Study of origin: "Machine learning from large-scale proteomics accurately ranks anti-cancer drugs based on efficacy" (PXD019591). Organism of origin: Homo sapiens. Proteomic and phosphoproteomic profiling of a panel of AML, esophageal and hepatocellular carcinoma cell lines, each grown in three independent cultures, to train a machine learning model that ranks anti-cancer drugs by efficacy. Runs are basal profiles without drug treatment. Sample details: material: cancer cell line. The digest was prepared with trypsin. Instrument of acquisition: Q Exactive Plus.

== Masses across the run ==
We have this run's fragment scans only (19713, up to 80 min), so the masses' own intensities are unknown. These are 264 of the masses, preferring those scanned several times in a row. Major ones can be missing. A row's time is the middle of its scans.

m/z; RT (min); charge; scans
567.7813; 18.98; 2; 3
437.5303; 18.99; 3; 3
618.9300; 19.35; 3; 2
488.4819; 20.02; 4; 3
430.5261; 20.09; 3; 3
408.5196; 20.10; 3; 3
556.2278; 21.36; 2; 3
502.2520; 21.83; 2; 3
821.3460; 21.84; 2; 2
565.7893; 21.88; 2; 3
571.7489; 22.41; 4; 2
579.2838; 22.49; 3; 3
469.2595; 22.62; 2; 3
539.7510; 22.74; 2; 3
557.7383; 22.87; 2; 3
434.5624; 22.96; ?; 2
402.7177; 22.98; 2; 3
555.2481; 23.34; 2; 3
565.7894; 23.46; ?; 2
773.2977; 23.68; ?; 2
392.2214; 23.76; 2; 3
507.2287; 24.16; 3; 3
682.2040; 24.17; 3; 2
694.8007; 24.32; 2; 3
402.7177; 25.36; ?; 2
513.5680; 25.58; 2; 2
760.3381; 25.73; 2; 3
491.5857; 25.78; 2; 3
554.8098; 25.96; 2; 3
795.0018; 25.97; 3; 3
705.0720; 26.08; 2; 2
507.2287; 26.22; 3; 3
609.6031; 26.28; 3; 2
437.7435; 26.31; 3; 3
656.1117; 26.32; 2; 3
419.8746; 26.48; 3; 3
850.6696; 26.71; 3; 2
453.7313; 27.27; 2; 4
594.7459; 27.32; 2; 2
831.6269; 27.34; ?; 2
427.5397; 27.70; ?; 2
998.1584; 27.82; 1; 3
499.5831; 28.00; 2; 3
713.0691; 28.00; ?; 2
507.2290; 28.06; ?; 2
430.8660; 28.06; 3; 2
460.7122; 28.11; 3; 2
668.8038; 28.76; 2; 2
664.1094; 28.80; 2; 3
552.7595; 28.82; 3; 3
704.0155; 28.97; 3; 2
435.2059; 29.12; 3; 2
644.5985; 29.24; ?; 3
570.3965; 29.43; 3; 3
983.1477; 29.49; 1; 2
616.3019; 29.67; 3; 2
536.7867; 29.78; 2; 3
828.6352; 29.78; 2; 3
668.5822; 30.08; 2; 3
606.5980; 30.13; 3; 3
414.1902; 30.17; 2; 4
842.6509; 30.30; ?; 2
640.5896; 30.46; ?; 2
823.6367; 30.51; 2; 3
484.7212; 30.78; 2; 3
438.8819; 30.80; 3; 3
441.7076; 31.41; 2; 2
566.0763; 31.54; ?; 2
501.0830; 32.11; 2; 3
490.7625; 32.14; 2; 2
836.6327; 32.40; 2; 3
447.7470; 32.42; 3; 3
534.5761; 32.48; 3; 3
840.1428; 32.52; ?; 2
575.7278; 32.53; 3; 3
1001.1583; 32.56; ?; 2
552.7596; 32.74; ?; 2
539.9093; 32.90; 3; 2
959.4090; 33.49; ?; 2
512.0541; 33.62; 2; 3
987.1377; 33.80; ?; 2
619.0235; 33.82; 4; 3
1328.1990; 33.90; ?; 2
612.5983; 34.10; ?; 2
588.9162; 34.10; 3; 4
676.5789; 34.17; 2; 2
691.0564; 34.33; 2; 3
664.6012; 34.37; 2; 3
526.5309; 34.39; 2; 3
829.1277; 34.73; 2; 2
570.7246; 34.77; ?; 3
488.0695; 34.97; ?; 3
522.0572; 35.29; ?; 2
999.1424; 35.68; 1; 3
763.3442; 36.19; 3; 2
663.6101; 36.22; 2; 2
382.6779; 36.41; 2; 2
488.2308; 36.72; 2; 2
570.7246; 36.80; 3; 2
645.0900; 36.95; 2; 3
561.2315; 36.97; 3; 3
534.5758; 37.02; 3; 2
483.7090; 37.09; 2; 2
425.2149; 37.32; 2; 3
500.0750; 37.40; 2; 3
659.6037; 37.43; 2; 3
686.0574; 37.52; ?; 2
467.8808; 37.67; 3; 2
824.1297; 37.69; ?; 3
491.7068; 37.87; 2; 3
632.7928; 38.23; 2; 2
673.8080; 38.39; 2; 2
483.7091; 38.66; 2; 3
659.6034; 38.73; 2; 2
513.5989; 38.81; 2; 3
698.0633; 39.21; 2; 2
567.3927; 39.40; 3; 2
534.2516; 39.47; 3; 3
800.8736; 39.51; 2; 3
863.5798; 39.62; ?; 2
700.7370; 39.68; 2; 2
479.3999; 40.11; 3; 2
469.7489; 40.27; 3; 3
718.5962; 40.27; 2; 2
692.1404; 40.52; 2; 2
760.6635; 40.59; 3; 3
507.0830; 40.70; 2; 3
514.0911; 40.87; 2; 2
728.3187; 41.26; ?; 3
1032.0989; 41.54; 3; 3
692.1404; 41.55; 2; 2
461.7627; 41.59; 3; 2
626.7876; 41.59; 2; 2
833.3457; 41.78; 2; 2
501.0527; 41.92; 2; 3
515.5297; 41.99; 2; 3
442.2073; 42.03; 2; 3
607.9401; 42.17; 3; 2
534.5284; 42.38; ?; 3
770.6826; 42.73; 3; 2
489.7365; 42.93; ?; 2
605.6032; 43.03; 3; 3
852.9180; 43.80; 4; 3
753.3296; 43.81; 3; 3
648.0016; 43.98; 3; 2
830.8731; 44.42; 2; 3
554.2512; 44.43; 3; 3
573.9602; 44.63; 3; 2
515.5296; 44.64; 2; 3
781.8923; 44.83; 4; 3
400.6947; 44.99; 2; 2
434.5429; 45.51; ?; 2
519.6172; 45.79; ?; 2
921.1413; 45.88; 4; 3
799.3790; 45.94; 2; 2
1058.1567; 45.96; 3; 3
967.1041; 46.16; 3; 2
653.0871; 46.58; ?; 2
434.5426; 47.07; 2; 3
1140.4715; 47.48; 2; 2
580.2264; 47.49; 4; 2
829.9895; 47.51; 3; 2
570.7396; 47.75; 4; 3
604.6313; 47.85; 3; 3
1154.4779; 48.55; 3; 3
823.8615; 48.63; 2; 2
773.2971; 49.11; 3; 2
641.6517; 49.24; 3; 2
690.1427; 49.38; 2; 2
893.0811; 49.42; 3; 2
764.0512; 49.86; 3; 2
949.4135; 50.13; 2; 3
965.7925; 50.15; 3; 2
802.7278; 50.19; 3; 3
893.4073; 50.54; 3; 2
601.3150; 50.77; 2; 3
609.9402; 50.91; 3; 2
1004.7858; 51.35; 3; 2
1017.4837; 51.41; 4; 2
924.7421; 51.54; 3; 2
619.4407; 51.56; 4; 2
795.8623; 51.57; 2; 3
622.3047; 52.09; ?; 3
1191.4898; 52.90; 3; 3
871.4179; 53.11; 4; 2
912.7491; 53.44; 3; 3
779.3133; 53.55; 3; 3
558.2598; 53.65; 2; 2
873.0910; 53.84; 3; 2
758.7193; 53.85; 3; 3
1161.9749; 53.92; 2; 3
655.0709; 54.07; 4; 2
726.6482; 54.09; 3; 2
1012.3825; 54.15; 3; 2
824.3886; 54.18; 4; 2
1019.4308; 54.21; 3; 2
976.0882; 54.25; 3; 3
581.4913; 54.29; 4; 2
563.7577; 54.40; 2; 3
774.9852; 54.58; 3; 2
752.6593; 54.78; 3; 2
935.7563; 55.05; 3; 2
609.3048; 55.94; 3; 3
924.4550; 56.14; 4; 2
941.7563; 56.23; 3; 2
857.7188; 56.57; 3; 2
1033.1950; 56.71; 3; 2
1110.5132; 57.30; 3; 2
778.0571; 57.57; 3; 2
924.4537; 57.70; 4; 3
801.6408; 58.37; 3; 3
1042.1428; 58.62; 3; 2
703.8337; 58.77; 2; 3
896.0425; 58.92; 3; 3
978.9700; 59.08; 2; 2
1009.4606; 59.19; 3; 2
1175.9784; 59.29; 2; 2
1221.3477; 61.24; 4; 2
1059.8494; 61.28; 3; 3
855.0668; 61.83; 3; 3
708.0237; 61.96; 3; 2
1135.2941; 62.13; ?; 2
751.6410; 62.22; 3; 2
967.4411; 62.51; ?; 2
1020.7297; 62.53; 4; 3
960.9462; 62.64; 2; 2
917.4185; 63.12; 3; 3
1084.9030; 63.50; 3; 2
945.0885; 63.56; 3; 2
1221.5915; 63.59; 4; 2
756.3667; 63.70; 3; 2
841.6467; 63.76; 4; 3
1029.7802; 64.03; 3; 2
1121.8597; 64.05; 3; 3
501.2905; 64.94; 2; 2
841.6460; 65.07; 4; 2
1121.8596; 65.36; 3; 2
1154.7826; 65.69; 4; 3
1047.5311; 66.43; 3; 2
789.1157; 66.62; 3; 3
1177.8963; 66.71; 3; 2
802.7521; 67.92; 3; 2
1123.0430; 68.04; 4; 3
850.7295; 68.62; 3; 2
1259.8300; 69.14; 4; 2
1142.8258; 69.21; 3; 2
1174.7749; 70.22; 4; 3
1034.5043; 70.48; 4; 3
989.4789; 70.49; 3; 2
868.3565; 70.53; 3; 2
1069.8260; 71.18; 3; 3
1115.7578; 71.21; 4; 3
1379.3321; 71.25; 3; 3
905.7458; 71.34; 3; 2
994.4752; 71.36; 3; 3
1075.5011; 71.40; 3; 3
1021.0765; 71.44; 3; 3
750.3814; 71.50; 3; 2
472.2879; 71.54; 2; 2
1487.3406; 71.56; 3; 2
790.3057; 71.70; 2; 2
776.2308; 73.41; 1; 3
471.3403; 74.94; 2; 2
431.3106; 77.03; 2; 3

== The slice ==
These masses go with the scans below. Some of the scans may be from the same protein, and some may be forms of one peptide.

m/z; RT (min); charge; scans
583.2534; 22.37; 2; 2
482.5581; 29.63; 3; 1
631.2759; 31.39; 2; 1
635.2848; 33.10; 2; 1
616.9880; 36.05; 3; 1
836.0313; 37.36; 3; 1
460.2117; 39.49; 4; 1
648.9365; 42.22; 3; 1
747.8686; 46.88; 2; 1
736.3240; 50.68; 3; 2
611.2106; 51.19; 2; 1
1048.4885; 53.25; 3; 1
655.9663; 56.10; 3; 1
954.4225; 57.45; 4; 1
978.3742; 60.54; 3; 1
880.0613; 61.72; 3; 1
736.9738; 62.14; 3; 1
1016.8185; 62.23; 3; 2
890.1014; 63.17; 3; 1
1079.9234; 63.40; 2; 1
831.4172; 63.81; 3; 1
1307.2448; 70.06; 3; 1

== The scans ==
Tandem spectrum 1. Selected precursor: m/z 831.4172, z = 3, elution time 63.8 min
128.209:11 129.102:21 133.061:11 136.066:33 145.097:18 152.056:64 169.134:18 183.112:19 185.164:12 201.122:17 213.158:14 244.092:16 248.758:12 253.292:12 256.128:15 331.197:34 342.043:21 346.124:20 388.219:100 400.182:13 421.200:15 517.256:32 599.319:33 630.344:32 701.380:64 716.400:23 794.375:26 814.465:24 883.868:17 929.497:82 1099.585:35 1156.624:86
Possible sequences:
- TATFTIVTEDAGEGGLDLAIEGPSK - probable, 90%
Labelled peaks: {"388.219": "y4", "1156.624": "y12", "929.497": "y9", "701.380": "y7", "1099.585": "y11", "331.197": "y3", "517.256": "y5", "630.344": "y6", "814.465": "y8", "716.400": "b7-H2O", "129.102": "y1-H2O", "346.124": "int TED", "183.112": "int VT-H2O", "145.097": "a2", "201.122": "int VT", "244.092": "int DAG", "256.128": "b3-H2O", "421.200": "b4", "213.158": "int IV", "185.164": "int IV-CO"}

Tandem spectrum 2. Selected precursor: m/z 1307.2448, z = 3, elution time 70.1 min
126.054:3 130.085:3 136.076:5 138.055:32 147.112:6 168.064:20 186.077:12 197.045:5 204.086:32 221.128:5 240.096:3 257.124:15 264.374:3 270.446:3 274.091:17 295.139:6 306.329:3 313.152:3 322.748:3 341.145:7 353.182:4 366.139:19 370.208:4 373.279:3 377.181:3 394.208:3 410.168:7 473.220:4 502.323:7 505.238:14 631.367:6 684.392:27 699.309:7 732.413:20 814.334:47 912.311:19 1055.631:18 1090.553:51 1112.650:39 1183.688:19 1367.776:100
Possible sequences:
- TFQQIQEEEDDDYPGSYS(ph)PQDPSAGPLLTEELIK - possible, 60%
- TFQQIQEEEDDDY(ph)PGSYSPQDPSAGPLLTEELIK - unlikely, 15%
- TFQQIQEEEDDDYPGSY(ph)SPQDPSAGPLLTEELIK - unlikely, 10%
- TFQQIQEEEDDDYPGS(ph)YSPQDPSAGPLLTEELIK - unlikely, 5%
The site of the modification is ambiguous.
Labelled peaks, taking the likeliest candidate: {"1367.776": "y13", "1112.650": "y10", "684.392": "y13(2+)", "732.413": "y6", "1183.688": "y11", "1055.631": "y9", "257.124": "int QQ", "505.238": "b4", "341.145": "int PQD", "502.323": "y4", "147.112": "y1", "631.367": "y5", "221.128": "a2", "136.076": "Imm-Y", "370.208": "int QQI", "473.220": "int LTEE", "130.085": "y1-NH3", "377.181": "b3", "373.279": "y3", "313.152": "int PSAG"}

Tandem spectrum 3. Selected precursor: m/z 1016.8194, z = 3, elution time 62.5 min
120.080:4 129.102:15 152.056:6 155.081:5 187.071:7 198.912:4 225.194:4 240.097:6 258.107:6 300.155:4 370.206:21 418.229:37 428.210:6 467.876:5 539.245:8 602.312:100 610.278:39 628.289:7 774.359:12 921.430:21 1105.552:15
Possible sequences:
- EGLEQALPSGKPSS(ph)PVELDLFGDPSPSSK - possible, 60%
- EGLEQALPS(ph)GKPSSPVELDLFGDPSPSSK - unlikely, 15%
- EGLEQALPSGKPS(ph)SPVELDLFGDPSPSSK - unlikely, 15%
The site of the modification is ambiguous.
Labelled peaks, taking the likeliest candidate: {"602.312": "y6", "610.278": "b6-H2O", "418.229": "y4", "921.430": "y9", "370.206": "int PSGK", "129.102": "y1-H2O", "1105.552": "y22-H3PO4(2+)", "774.359": "y8", "539.245": "b5-H2O", "628.289": "b6", "187.071": "b2", "240.097": "int EQ-H2O", "428.210": "int GLEQ", "258.107": "int EQ", "300.155": "b3", "120.080": "Imm-F"}

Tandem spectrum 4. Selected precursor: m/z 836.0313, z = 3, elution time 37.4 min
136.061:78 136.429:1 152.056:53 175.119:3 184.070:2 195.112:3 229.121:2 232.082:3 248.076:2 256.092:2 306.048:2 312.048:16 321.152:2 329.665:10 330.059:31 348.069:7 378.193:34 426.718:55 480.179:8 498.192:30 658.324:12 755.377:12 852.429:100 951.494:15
Possible sequences:
- GGS(ph)EGQPESSTASNSVVPPPQGGSGR - possible, 40%
- GGSEGQPESSTASNS(ph)VVPPPQGGSGR - unlikely, 15%
- GGSEGQPESSTAS(ph)NSVVPPPQGGSGR - unlikely, 10%
- GGSEGQPES(ph)STASNSVVPPPQGGSGR - unlikely, 10%
The site of the modification is ambiguous.
Labelled peaks, taking the likeliest candidate: {"852.429": "y9", "426.718": "y9(2+)", "378.193": "y8(2+)", "498.192": "b6-H3PO4", "951.494": "y10", "755.377": "y8", "658.324": "y7", "329.665": "y7(2+)", "195.112": "int PP", "175.119": "y1", "321.152": "y7-NH3(2+)", "184.070": "b3-H3PO4"}

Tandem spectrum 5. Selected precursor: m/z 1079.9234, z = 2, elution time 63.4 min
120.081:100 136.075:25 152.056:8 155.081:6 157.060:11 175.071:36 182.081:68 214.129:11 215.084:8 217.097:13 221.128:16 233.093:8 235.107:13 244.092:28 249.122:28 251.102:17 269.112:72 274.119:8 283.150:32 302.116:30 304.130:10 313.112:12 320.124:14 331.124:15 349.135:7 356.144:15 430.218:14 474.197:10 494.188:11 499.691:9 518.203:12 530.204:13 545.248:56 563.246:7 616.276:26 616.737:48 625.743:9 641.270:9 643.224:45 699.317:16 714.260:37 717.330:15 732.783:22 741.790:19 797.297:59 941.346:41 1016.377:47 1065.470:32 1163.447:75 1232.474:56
Possible sequences:
- RGS(ph)FDATGSGFSMTFSSSSY - confident, 99%
Labelled peaks: {"120.081": "Imm-F", "1163.447": "b11", "269.112": "y2", "182.081": "y1", "797.297": "b7-H2O", "1232.474": "b12-H2O", "545.248": "b5-H3PO4", "616.737": "b12-H2O(2+)", "1016.377": "b10", "643.224": "b5", "941.346": "b9-H2O", "714.260": "b6", "175.071": "int SS", "1065.470": "b11-H3PO4", "283.150": "b3-H3PO4", "302.116": "int SMT-H2O", "249.122": "int TF", "616.276": "b6-H3PO4", "136.075": "Imm-Y", "732.783": "b14-H2O(2+)", "741.790": "b14(2+)", "251.102": "y2-H2O", "221.128": "int TF-CO", "717.330": "b7-H3PO4", "356.144": "y3", "320.124": "int SMT", "430.218": "b4-H3PO4", "217.097": "int FS-H2O", "235.107": "int FS", "530.204": "y5", "214.129": "b2", "157.060": "int SS-H2O", "625.743": "b12(2+)", "499.691": "b10-H2O(2+)", "233.093": "int MT", "215.084": "int MT-H2O", "349.135": "int SSSS"}

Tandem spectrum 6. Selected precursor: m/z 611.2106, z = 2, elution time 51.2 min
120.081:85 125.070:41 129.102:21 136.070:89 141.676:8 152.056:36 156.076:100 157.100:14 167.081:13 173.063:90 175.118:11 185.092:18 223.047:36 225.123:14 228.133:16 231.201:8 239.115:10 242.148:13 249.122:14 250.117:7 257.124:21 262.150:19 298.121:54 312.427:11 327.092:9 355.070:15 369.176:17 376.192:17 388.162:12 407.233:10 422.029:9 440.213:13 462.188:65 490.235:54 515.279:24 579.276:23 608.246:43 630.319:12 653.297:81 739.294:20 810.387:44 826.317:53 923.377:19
Possible sequences:
- S(ph)MPSMGYMTH - confident, 99%
Labelled peaks: {"156.076": "y1", "462.188": "y8(2+)", "298.121": "b3-H3PO4", "826.317": "y7", "608.246": "y5", "257.124": "y2", "739.294": "y6", "923.377": "y8", "388.162": "y3", "239.115": "y2-H2O"}

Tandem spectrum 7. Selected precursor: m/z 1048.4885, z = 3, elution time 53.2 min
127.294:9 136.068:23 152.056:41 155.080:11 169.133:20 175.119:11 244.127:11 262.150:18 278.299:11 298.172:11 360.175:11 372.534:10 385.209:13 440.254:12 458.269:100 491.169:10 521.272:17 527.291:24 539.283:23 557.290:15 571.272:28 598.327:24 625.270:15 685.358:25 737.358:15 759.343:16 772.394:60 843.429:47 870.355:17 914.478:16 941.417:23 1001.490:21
Possible sequences:
- TSPVTASDPAGPSYAAATLQASSAASSAS(ph)PVSR - probable, 90%
Labelled peaks: {"458.269": "y4", "772.394": "y8-H3PO4", "843.429": "y9-H3PO4", "571.272": "int PVTASD", "685.358": "y7-H3PO4", "527.291": "y5-H3PO4", "598.327": "y6-H3PO4", "941.417": "y9", "539.283": "b6-H2O", "1001.490": "y11-H3PO4", "262.150": "y2", "870.355": "y8", "759.343": "b8", "914.478": "y10-H3PO4", "625.270": "y5", "557.290": "b6", "385.209": "b4", "440.254": "y4-H2O", "244.127": "int AAT", "155.080": "int GP", "175.119": "y1"}

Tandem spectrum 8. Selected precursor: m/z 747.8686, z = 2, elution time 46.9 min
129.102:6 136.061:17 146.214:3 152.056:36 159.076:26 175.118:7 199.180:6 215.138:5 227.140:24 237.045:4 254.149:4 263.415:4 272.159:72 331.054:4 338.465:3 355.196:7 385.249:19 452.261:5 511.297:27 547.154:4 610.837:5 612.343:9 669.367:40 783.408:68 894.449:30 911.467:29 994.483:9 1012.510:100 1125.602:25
Possible sequences:
- SALLTQNGTGS(ph)LPR - probable, 95%
Labelled peaks: {"1012.510": "b11-H3PO4", "272.159": "b3", "783.408": "y8-H3PO4", "669.367": "y7-H3PO4", "911.467": "y9-H3PO4", "511.297": "y5-H3PO4", "159.076": "b2", "1125.602": "b12-H3PO4", "385.249": "b4", "612.343": "y6-H3PO4", "175.118": "y1", "215.138": "int LT", "254.149": "b3-H2O"}

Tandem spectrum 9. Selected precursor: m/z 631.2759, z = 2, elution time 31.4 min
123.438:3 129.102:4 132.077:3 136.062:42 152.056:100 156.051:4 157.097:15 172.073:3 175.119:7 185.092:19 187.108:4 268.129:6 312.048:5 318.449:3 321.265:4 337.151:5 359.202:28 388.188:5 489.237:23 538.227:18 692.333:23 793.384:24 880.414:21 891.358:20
Possible sequences:
- VSPSTSYT(ph)PSR - likely, 65%
- VSPSTS(ph)YTPSR - unlikely, 30%
The site of the modification is ambiguous.
Labelled peaks, taking the likeliest candidate: {"359.202": "y3", "793.384": "y7-H3PO4", "692.333": "y6-H3PO4", "489.237": "y9-H3PO4(2+)", "880.414": "y8-H3PO4", "891.358": "y7", "185.092": "int SP", "538.227": "y9(2+)", "157.097": "int SP-CO", "175.119": "y1", "187.108": "b2"}

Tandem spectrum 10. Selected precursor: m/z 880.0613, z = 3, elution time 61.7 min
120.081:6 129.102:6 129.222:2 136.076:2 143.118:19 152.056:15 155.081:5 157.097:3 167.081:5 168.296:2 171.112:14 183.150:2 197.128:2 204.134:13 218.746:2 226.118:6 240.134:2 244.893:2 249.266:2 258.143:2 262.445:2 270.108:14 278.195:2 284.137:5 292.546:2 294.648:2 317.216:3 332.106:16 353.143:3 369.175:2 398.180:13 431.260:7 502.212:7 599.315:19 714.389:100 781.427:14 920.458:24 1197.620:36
Possible sequences:
- AVSEDVSNGSSGS(ph)PSPGDTLPWNLGK - possible, 45%
- AVSEDVSNGSSGSPS(ph)PGDTLPWNLGK - unlikely, 15%
- AVSEDVS(ph)NGSSGSPSPGDTLPWNLGK - unlikely, 10%
- AVSEDVSNGS(ph)SGSPSPGDTLPWNLGK - unlikely, 10%
The site of the modification is ambiguous.
Labelled peaks, taking the likeliest candidate: {"714.389": "y6", "1197.620": "y11", "599.315": "y11(2+)", "143.118": "a2", "332.106": "int SED", "171.112": "b2", "270.108": "int PGD", "398.180": "int PWN", "204.134": "y2", "502.212": "b5", "431.260": "y4", "129.102": "y1-H2O", "284.137": "int PW", "155.081": "int PG", "317.216": "y3", "240.134": "b3-H2O", "369.175": "b4-H2O", "258.143": "b3"}

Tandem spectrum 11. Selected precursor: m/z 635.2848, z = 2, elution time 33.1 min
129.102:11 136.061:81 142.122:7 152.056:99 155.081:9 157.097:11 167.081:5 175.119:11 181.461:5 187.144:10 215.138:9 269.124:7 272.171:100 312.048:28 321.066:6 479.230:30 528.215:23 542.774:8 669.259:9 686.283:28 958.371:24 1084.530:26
Possible sequences:
- ITPGNYGNT(ph)PR - probable, 85%
Labelled peaks: {"272.171": "y2", "479.230": "y9-H3PO4(2+)", "958.371": "y8", "528.215": "y9(2+)", "175.119": "y1", "187.144": "a2", "215.138": "b2", "269.124": "int PGN"}

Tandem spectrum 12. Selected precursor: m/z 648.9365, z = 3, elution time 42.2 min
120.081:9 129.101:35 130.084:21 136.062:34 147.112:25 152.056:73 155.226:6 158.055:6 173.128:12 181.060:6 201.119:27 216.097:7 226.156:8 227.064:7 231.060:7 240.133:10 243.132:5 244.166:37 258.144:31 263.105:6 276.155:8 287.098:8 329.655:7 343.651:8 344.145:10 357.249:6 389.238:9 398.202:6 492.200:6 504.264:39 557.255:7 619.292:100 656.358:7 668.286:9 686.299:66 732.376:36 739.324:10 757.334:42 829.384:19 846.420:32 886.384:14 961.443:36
Possible sequences:
- KETES(ph)EAEDNLDDLEK - possible, 55%
- KET(ph)ESEAEDNLDDLEK - possible, 40%
The site of the modification is ambiguous.
Labelled peaks, taking the likeliest candidate: {"619.292": "y5", "686.299": "b6-H3PO4", "757.334": "b7-H3PO4", "504.264": "y4", "732.376": "y6", "961.443": "y8", "129.101": "y1-H2O", "846.420": "y7", "258.144": "b2", "147.112": "y1", "130.084": "y1-NH3", "829.384": "y7-NH3", "886.384": "b8-H3PO4", "240.133": "b2-H2O", "344.145": "int LDD", "389.238": "y3", "276.155": "y2", "343.651": "b6-H3PO4(2+)", "557.255": "b5-H3PO4", "231.060": "int DD", "243.132": "int LE"}

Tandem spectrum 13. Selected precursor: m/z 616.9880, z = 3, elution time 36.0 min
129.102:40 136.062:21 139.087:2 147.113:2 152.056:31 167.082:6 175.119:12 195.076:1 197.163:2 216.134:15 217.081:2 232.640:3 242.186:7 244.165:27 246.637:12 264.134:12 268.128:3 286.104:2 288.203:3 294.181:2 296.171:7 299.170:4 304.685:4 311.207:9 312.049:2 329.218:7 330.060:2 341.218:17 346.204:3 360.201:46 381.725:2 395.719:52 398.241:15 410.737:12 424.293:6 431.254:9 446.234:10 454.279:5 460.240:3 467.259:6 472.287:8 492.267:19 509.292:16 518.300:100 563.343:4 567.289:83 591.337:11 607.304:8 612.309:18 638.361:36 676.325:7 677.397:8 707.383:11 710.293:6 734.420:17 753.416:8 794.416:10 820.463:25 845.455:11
Possible sequences:
- RTPHVQAVQGPLGS(ph)PPK - confident, 98%
Labelled peaks: {"395.719": "b7(2+)", "360.201": "b6(2+)", "129.102": "y1-H2O", "244.165": "y2", "492.267": "b4", "734.420": "y8-H3PO4", "341.218": "y3", "398.241": "int VQAV", "246.637": "b4(2+)", "591.337": "b5", "677.397": "y7-H3PO4", "296.171": "b5(2+)", "467.259": "y5-H3PO4", "563.343": "a5", "299.170": "int VQA", "147.113": "y1"}

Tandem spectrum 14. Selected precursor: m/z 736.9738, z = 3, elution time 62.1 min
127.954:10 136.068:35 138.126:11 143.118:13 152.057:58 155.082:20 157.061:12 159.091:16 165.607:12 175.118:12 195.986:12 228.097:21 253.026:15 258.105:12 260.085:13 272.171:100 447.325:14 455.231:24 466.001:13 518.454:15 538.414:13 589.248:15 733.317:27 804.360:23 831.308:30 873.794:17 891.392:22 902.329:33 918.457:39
Possible sequences: unidentified

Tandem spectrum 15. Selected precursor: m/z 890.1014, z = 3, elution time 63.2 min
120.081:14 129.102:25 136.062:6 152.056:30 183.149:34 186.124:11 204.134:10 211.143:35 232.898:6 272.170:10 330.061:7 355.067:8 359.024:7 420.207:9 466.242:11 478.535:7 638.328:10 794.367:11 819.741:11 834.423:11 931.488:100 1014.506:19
Possible sequences:
- IPLFNTDVDNLEGKT(ph)PPVFASEGK - likely, 80%
- IPLFNT(ph)DVDNLEGKTPPVFASEGK - unlikely, 10%
The site of the modification is ambiguous.
Labelled peaks, taking the likeliest candidate: {"931.488": "y9", "211.143": "b2", "183.149": "a2", "129.102": "y1-H2O", "1014.506": "y10-H3PO4", "120.081": "Imm-F", "466.242": "y9(2+)", "186.124": "y2-H2O", "834.423": "y8", "204.134": "y2", "420.207": "y4"}

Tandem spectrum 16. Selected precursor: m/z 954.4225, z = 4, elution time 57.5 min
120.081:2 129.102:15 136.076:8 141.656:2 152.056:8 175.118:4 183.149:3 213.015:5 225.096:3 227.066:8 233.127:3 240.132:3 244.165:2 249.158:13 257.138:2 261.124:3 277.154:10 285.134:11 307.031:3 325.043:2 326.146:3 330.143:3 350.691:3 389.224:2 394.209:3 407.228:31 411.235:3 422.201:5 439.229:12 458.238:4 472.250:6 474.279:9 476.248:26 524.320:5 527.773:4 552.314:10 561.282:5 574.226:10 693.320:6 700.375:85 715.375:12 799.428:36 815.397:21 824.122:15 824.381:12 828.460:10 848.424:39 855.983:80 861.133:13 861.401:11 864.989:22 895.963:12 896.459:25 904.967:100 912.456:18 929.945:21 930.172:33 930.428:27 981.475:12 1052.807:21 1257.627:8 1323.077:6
Possible sequences:
- LYFHSDTC(cam)LPLRPQEMEVDS(ph)EDEKDPEWLR - likely, 65%
- LYFHS(ph)DTC(cam)LPLRPQEMEVDSEDEKDPEWLR - unlikely, 15%
- LYFHSDT(ph)C(cam)LPLRPQEMEVDSEDEKDPEWLR - unlikely, 5%
The site of the modification is ambiguous.
Labelled peaks, taking the likeliest candidate: {"700.375": "y5", "815.397": "y6", "249.158": "a2", "277.154": "b2", "474.279": "y3", "136.076": "Imm-Y", "1323.077": "b22-H3PO4(2+)", "472.250": "y7(2+)", "693.320": "y11-H3PO4(2+)", "561.282": "b4", "175.118": "y1", "527.773": "y8-H2O(2+)", "350.691": "y5(2+)", "120.081": "Imm-F"}

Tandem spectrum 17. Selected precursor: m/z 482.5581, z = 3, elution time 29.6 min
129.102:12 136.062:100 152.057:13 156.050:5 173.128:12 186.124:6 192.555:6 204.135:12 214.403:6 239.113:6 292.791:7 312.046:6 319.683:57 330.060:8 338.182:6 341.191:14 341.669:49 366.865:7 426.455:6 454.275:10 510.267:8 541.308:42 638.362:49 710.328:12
Possible sequences:
- MTHTVS(ph)APSLHGK - possible, 55%
- MTHT(ph)VSAPSLHGK - unlikely, 25%
- MT(ph)HTVSAPSLHGK - unlikely, 10%
The site of the modification is ambiguous.
Labelled peaks, taking the likeliest candidate: {"319.683": "y6(2+)", "638.362": "y6", "541.308": "y5", "341.191": "y3", "129.102": "y1-H2O", "204.135": "y2", "710.328": "b7-H3PO4", "454.275": "y4", "338.182": "int HTV", "239.113": "int TH", "186.124": "y2-H2O"}

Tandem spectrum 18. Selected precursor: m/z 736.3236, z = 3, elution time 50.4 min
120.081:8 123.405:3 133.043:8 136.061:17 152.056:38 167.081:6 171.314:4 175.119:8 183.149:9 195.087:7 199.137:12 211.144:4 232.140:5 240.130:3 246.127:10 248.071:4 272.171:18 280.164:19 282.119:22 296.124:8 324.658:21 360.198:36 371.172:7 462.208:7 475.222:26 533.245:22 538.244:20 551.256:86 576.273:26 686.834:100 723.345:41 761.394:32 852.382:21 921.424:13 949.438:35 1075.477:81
Possible sequences:
- HGSPTAPIC(cam)LGS(ph)PEFTDQGR - confident, 99%
Labelled peaks: {"551.256": "b6", "1075.477": "y10-H3PO4", "723.345": "y6", "360.198": "y3", "949.438": "y8", "761.394": "b8", "475.222": "y4", "576.273": "y5", "533.245": "b6-H2O", "282.119": "b3", "324.658": "b7(2+)", "852.382": "y7", "538.244": "y10-H3PO4(2+)", "921.424": "b9", "183.149": "int PI-CO", "120.081": "Imm-F", "133.043": "Imm-C(cam)", "175.119": "y1", "462.208": "b5-H2O", "371.172": "int PIC(cam)", "195.087": "b2", "232.140": "y2", "211.144": "int PI"}

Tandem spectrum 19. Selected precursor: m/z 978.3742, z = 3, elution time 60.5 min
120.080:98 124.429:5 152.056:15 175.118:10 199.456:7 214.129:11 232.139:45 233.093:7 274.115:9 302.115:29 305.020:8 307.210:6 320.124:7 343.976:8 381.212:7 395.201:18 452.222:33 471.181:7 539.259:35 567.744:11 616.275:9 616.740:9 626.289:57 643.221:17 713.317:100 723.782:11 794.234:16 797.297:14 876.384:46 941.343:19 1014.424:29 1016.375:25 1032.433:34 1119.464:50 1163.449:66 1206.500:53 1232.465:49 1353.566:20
Compared with scan 5, the neutral mass is about 774.27 Da heavier. The peaks in common include that scan's b2, b5, b10 and b11.
Possible sequences:
- RGS(ph)FDATGSGFSMTFSSS(ph)SYSSSGYGR - possible, 50%
- RGS(ph)FDATGSGFSMTFSSSS(ph)YSSSGYGR - possible, 45%
The site of the modification is ambiguous.
Labelled peaks, taking the likeliest candidate: {"713.317": "y7", "120.080": "Imm-F", "1163.449": "b11", "626.289": "y6", "1206.500": "y12-H3PO4", "1119.464": "y11-H3PO4", "1232.465": "b12-H2O", "876.384": "y8", "232.139": "y2", "539.259": "y5", "1032.433": "y10-H3PO4", "452.222": "y4", "302.115": "int SMT-H2O", "1016.375": "b10", "1353.566": "y13-H3PO4", "941.343": "b9-H2O", "395.201": "y3", "643.221": "b5", "797.297": "b7-H2O", "214.129": "b2", "175.118": "y1", "616.275": "b6-H3PO4", "616.740": "b12-H2O(2+)", "471.181": "b9-H2O(2+)", "320.124": "int SMT", "233.093": "int MT"}

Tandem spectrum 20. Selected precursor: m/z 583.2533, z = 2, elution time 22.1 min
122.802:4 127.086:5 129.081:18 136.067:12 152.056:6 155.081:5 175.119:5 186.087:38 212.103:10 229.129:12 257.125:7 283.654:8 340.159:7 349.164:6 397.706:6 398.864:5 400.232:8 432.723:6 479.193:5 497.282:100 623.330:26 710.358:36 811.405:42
Possible sequences:
- GAGATSGS(ph)PPAGR - probable, 95%
Labelled peaks: {"497.282": "y5", "811.405": "y9-H3PO4", "186.087": "b3", "710.358": "y8-H3PO4", "623.330": "y7-H3PO4", "229.129": "a4", "400.232": "y4", "283.654": "y6-H3PO4(2+)", "340.159": "b5-H2O", "257.125": "b4", "175.119": "y1"}

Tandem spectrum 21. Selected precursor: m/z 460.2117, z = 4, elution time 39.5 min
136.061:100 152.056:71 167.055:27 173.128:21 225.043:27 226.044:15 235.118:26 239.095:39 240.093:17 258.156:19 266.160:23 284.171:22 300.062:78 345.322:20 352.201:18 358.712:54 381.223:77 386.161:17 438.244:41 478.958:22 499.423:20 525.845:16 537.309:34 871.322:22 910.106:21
Possible sequences:
- TRS(ph)PS(ph)PTLGESLAPHK - unlikely, 15%
- TRSPS(ph)PTLGES(ph)LAPHK - unlikely, 15%
- TRS(ph)PSPTLGES(ph)LAPHK - unlikely, 10%
- TRSPS(ph)PT(ph)LGESLAPHK - unlikely, 5%
The site of the modification is ambiguous.
Labelled peaks, taking the likeliest candidate: {"381.223": "y3", "266.160": "y2-H2O", "284.171": "y2", "258.156": "b2"}

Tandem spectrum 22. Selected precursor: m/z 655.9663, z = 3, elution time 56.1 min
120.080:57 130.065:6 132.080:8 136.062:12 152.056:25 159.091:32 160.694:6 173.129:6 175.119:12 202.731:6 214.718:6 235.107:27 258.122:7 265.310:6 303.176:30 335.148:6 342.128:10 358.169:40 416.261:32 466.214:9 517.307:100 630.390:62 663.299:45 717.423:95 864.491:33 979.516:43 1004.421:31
Possible sequences:
- WAAHGAS(ph)PEDFSLTLGAR - confident, 99%
Labelled peaks: {"517.307": "y5", "717.423": "y7", "630.390": "y6", "120.080": "Imm-F", "663.299": "b7-H3PO4", "979.516": "y9", "864.491": "y8", "159.091": "Imm-W", "416.261": "y4", "1004.421": "b10-H3PO4", "303.176": "y3", "235.107": "int FS", "175.119": "y1", "342.128": "int PED", "466.214": "b4", "258.122": "b2"}

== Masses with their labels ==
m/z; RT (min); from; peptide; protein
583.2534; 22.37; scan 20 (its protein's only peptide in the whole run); GAGATSGS(ph)PPAGR; MGMT (rests on one peptide)
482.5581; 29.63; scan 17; MTHTVS(ph)APSLHGK (site uncertain); PLEKHA7
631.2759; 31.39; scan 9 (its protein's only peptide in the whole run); VSPSTSYT(ph)PSR (site uncertain); MCMBP (rests on one peptide)
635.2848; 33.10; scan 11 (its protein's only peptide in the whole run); ITPGNYGNT(ph)PR; TUT7 (rests on one peptide)
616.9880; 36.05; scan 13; RTPHVQAVQGPLGS(ph)PPK; PLEC
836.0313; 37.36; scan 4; GGS(ph)EGQPESSTASNSVVPPPQGGSGR (only a guess); NHSL3, if the peptide is right
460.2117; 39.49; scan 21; TRS(ph)PS(ph)PTLGESLAPHK (only a guess); PHLDB1, if the peptide is right
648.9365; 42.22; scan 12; KETES(ph)EAEDNLDDLEK (site uncertain); SRRM1
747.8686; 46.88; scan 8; SALLTQNGTGS(ph)LPR; PHLDB1
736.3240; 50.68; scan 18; HGSPTAPIC(cam)LGS(ph)PEFTDQGR; PLEKHA7
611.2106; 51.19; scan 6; S(ph)MPSMGYMTH; PLEKHA7
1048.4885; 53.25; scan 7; TSPVTASDPAGPSYAAATLQASSAASSAS(ph)PVSR; XRCC1
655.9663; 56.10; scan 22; WAAHGAS(ph)PEDFSLTLGAR; PHLDB1
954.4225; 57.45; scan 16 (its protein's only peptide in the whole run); LYFHSDTC(cam)LPLRPQEMEVDS(ph)EDEKDPEWLR (site uncertain); SUZ12 (rests on one peptide)
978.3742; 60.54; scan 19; RGS(ph)FDATGSGFSMTFSSS(ph)SYSSSGYGR (site uncertain); PLEC
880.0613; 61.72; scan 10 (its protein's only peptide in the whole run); AVSEDVSNGSSGS(ph)PSPGDTLPWNLGK (only a guess); PLEC (or a close relative), if the peptide is right (rests on one peptide)
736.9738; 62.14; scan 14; no label; -
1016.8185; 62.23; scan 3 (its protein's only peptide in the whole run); EGLEQALPSGKPSS(ph)PVELDLFGDPSPSSK (site uncertain); EPN3 (rests on one peptide)
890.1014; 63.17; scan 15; IPLFNTDVDNLEGKT(ph)PPVFASEGK (site uncertain); PUS7
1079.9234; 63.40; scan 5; RGS(ph)FDATGSGFSMTFSSSSY; PLEC
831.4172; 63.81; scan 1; TATFTIVTEDAGEGGLDLAIEGPSK; FLNB
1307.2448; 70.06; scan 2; TFQQIQEEEDDDYPGSYS(ph)PQDPSAGPLLTEELIK (site uncertain); RPRD1B

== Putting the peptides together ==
- Scans 5, 13 and 19: 3 peptides of Plectin (PLEC, Q15149). These scans cover residues 112-128 and 4640-4666 of its 4684 residues.
- Scans 6, 17 and 18: 3 peptides of Pleckstrin homology domain-containing family A member 7 (PLEKHA7, Q6IQ23). These scans cover residues 534-553 and 631-650 of its 1121 residues.
- Scans 8 and 22: 2 peptides of Pleckstrin homology-like domain family B member 1 (PHLDB1, Q86UU1). These scans cover residues 495-512 and 1007-1020 of its 1377 residues. Scan 21 may belong here too.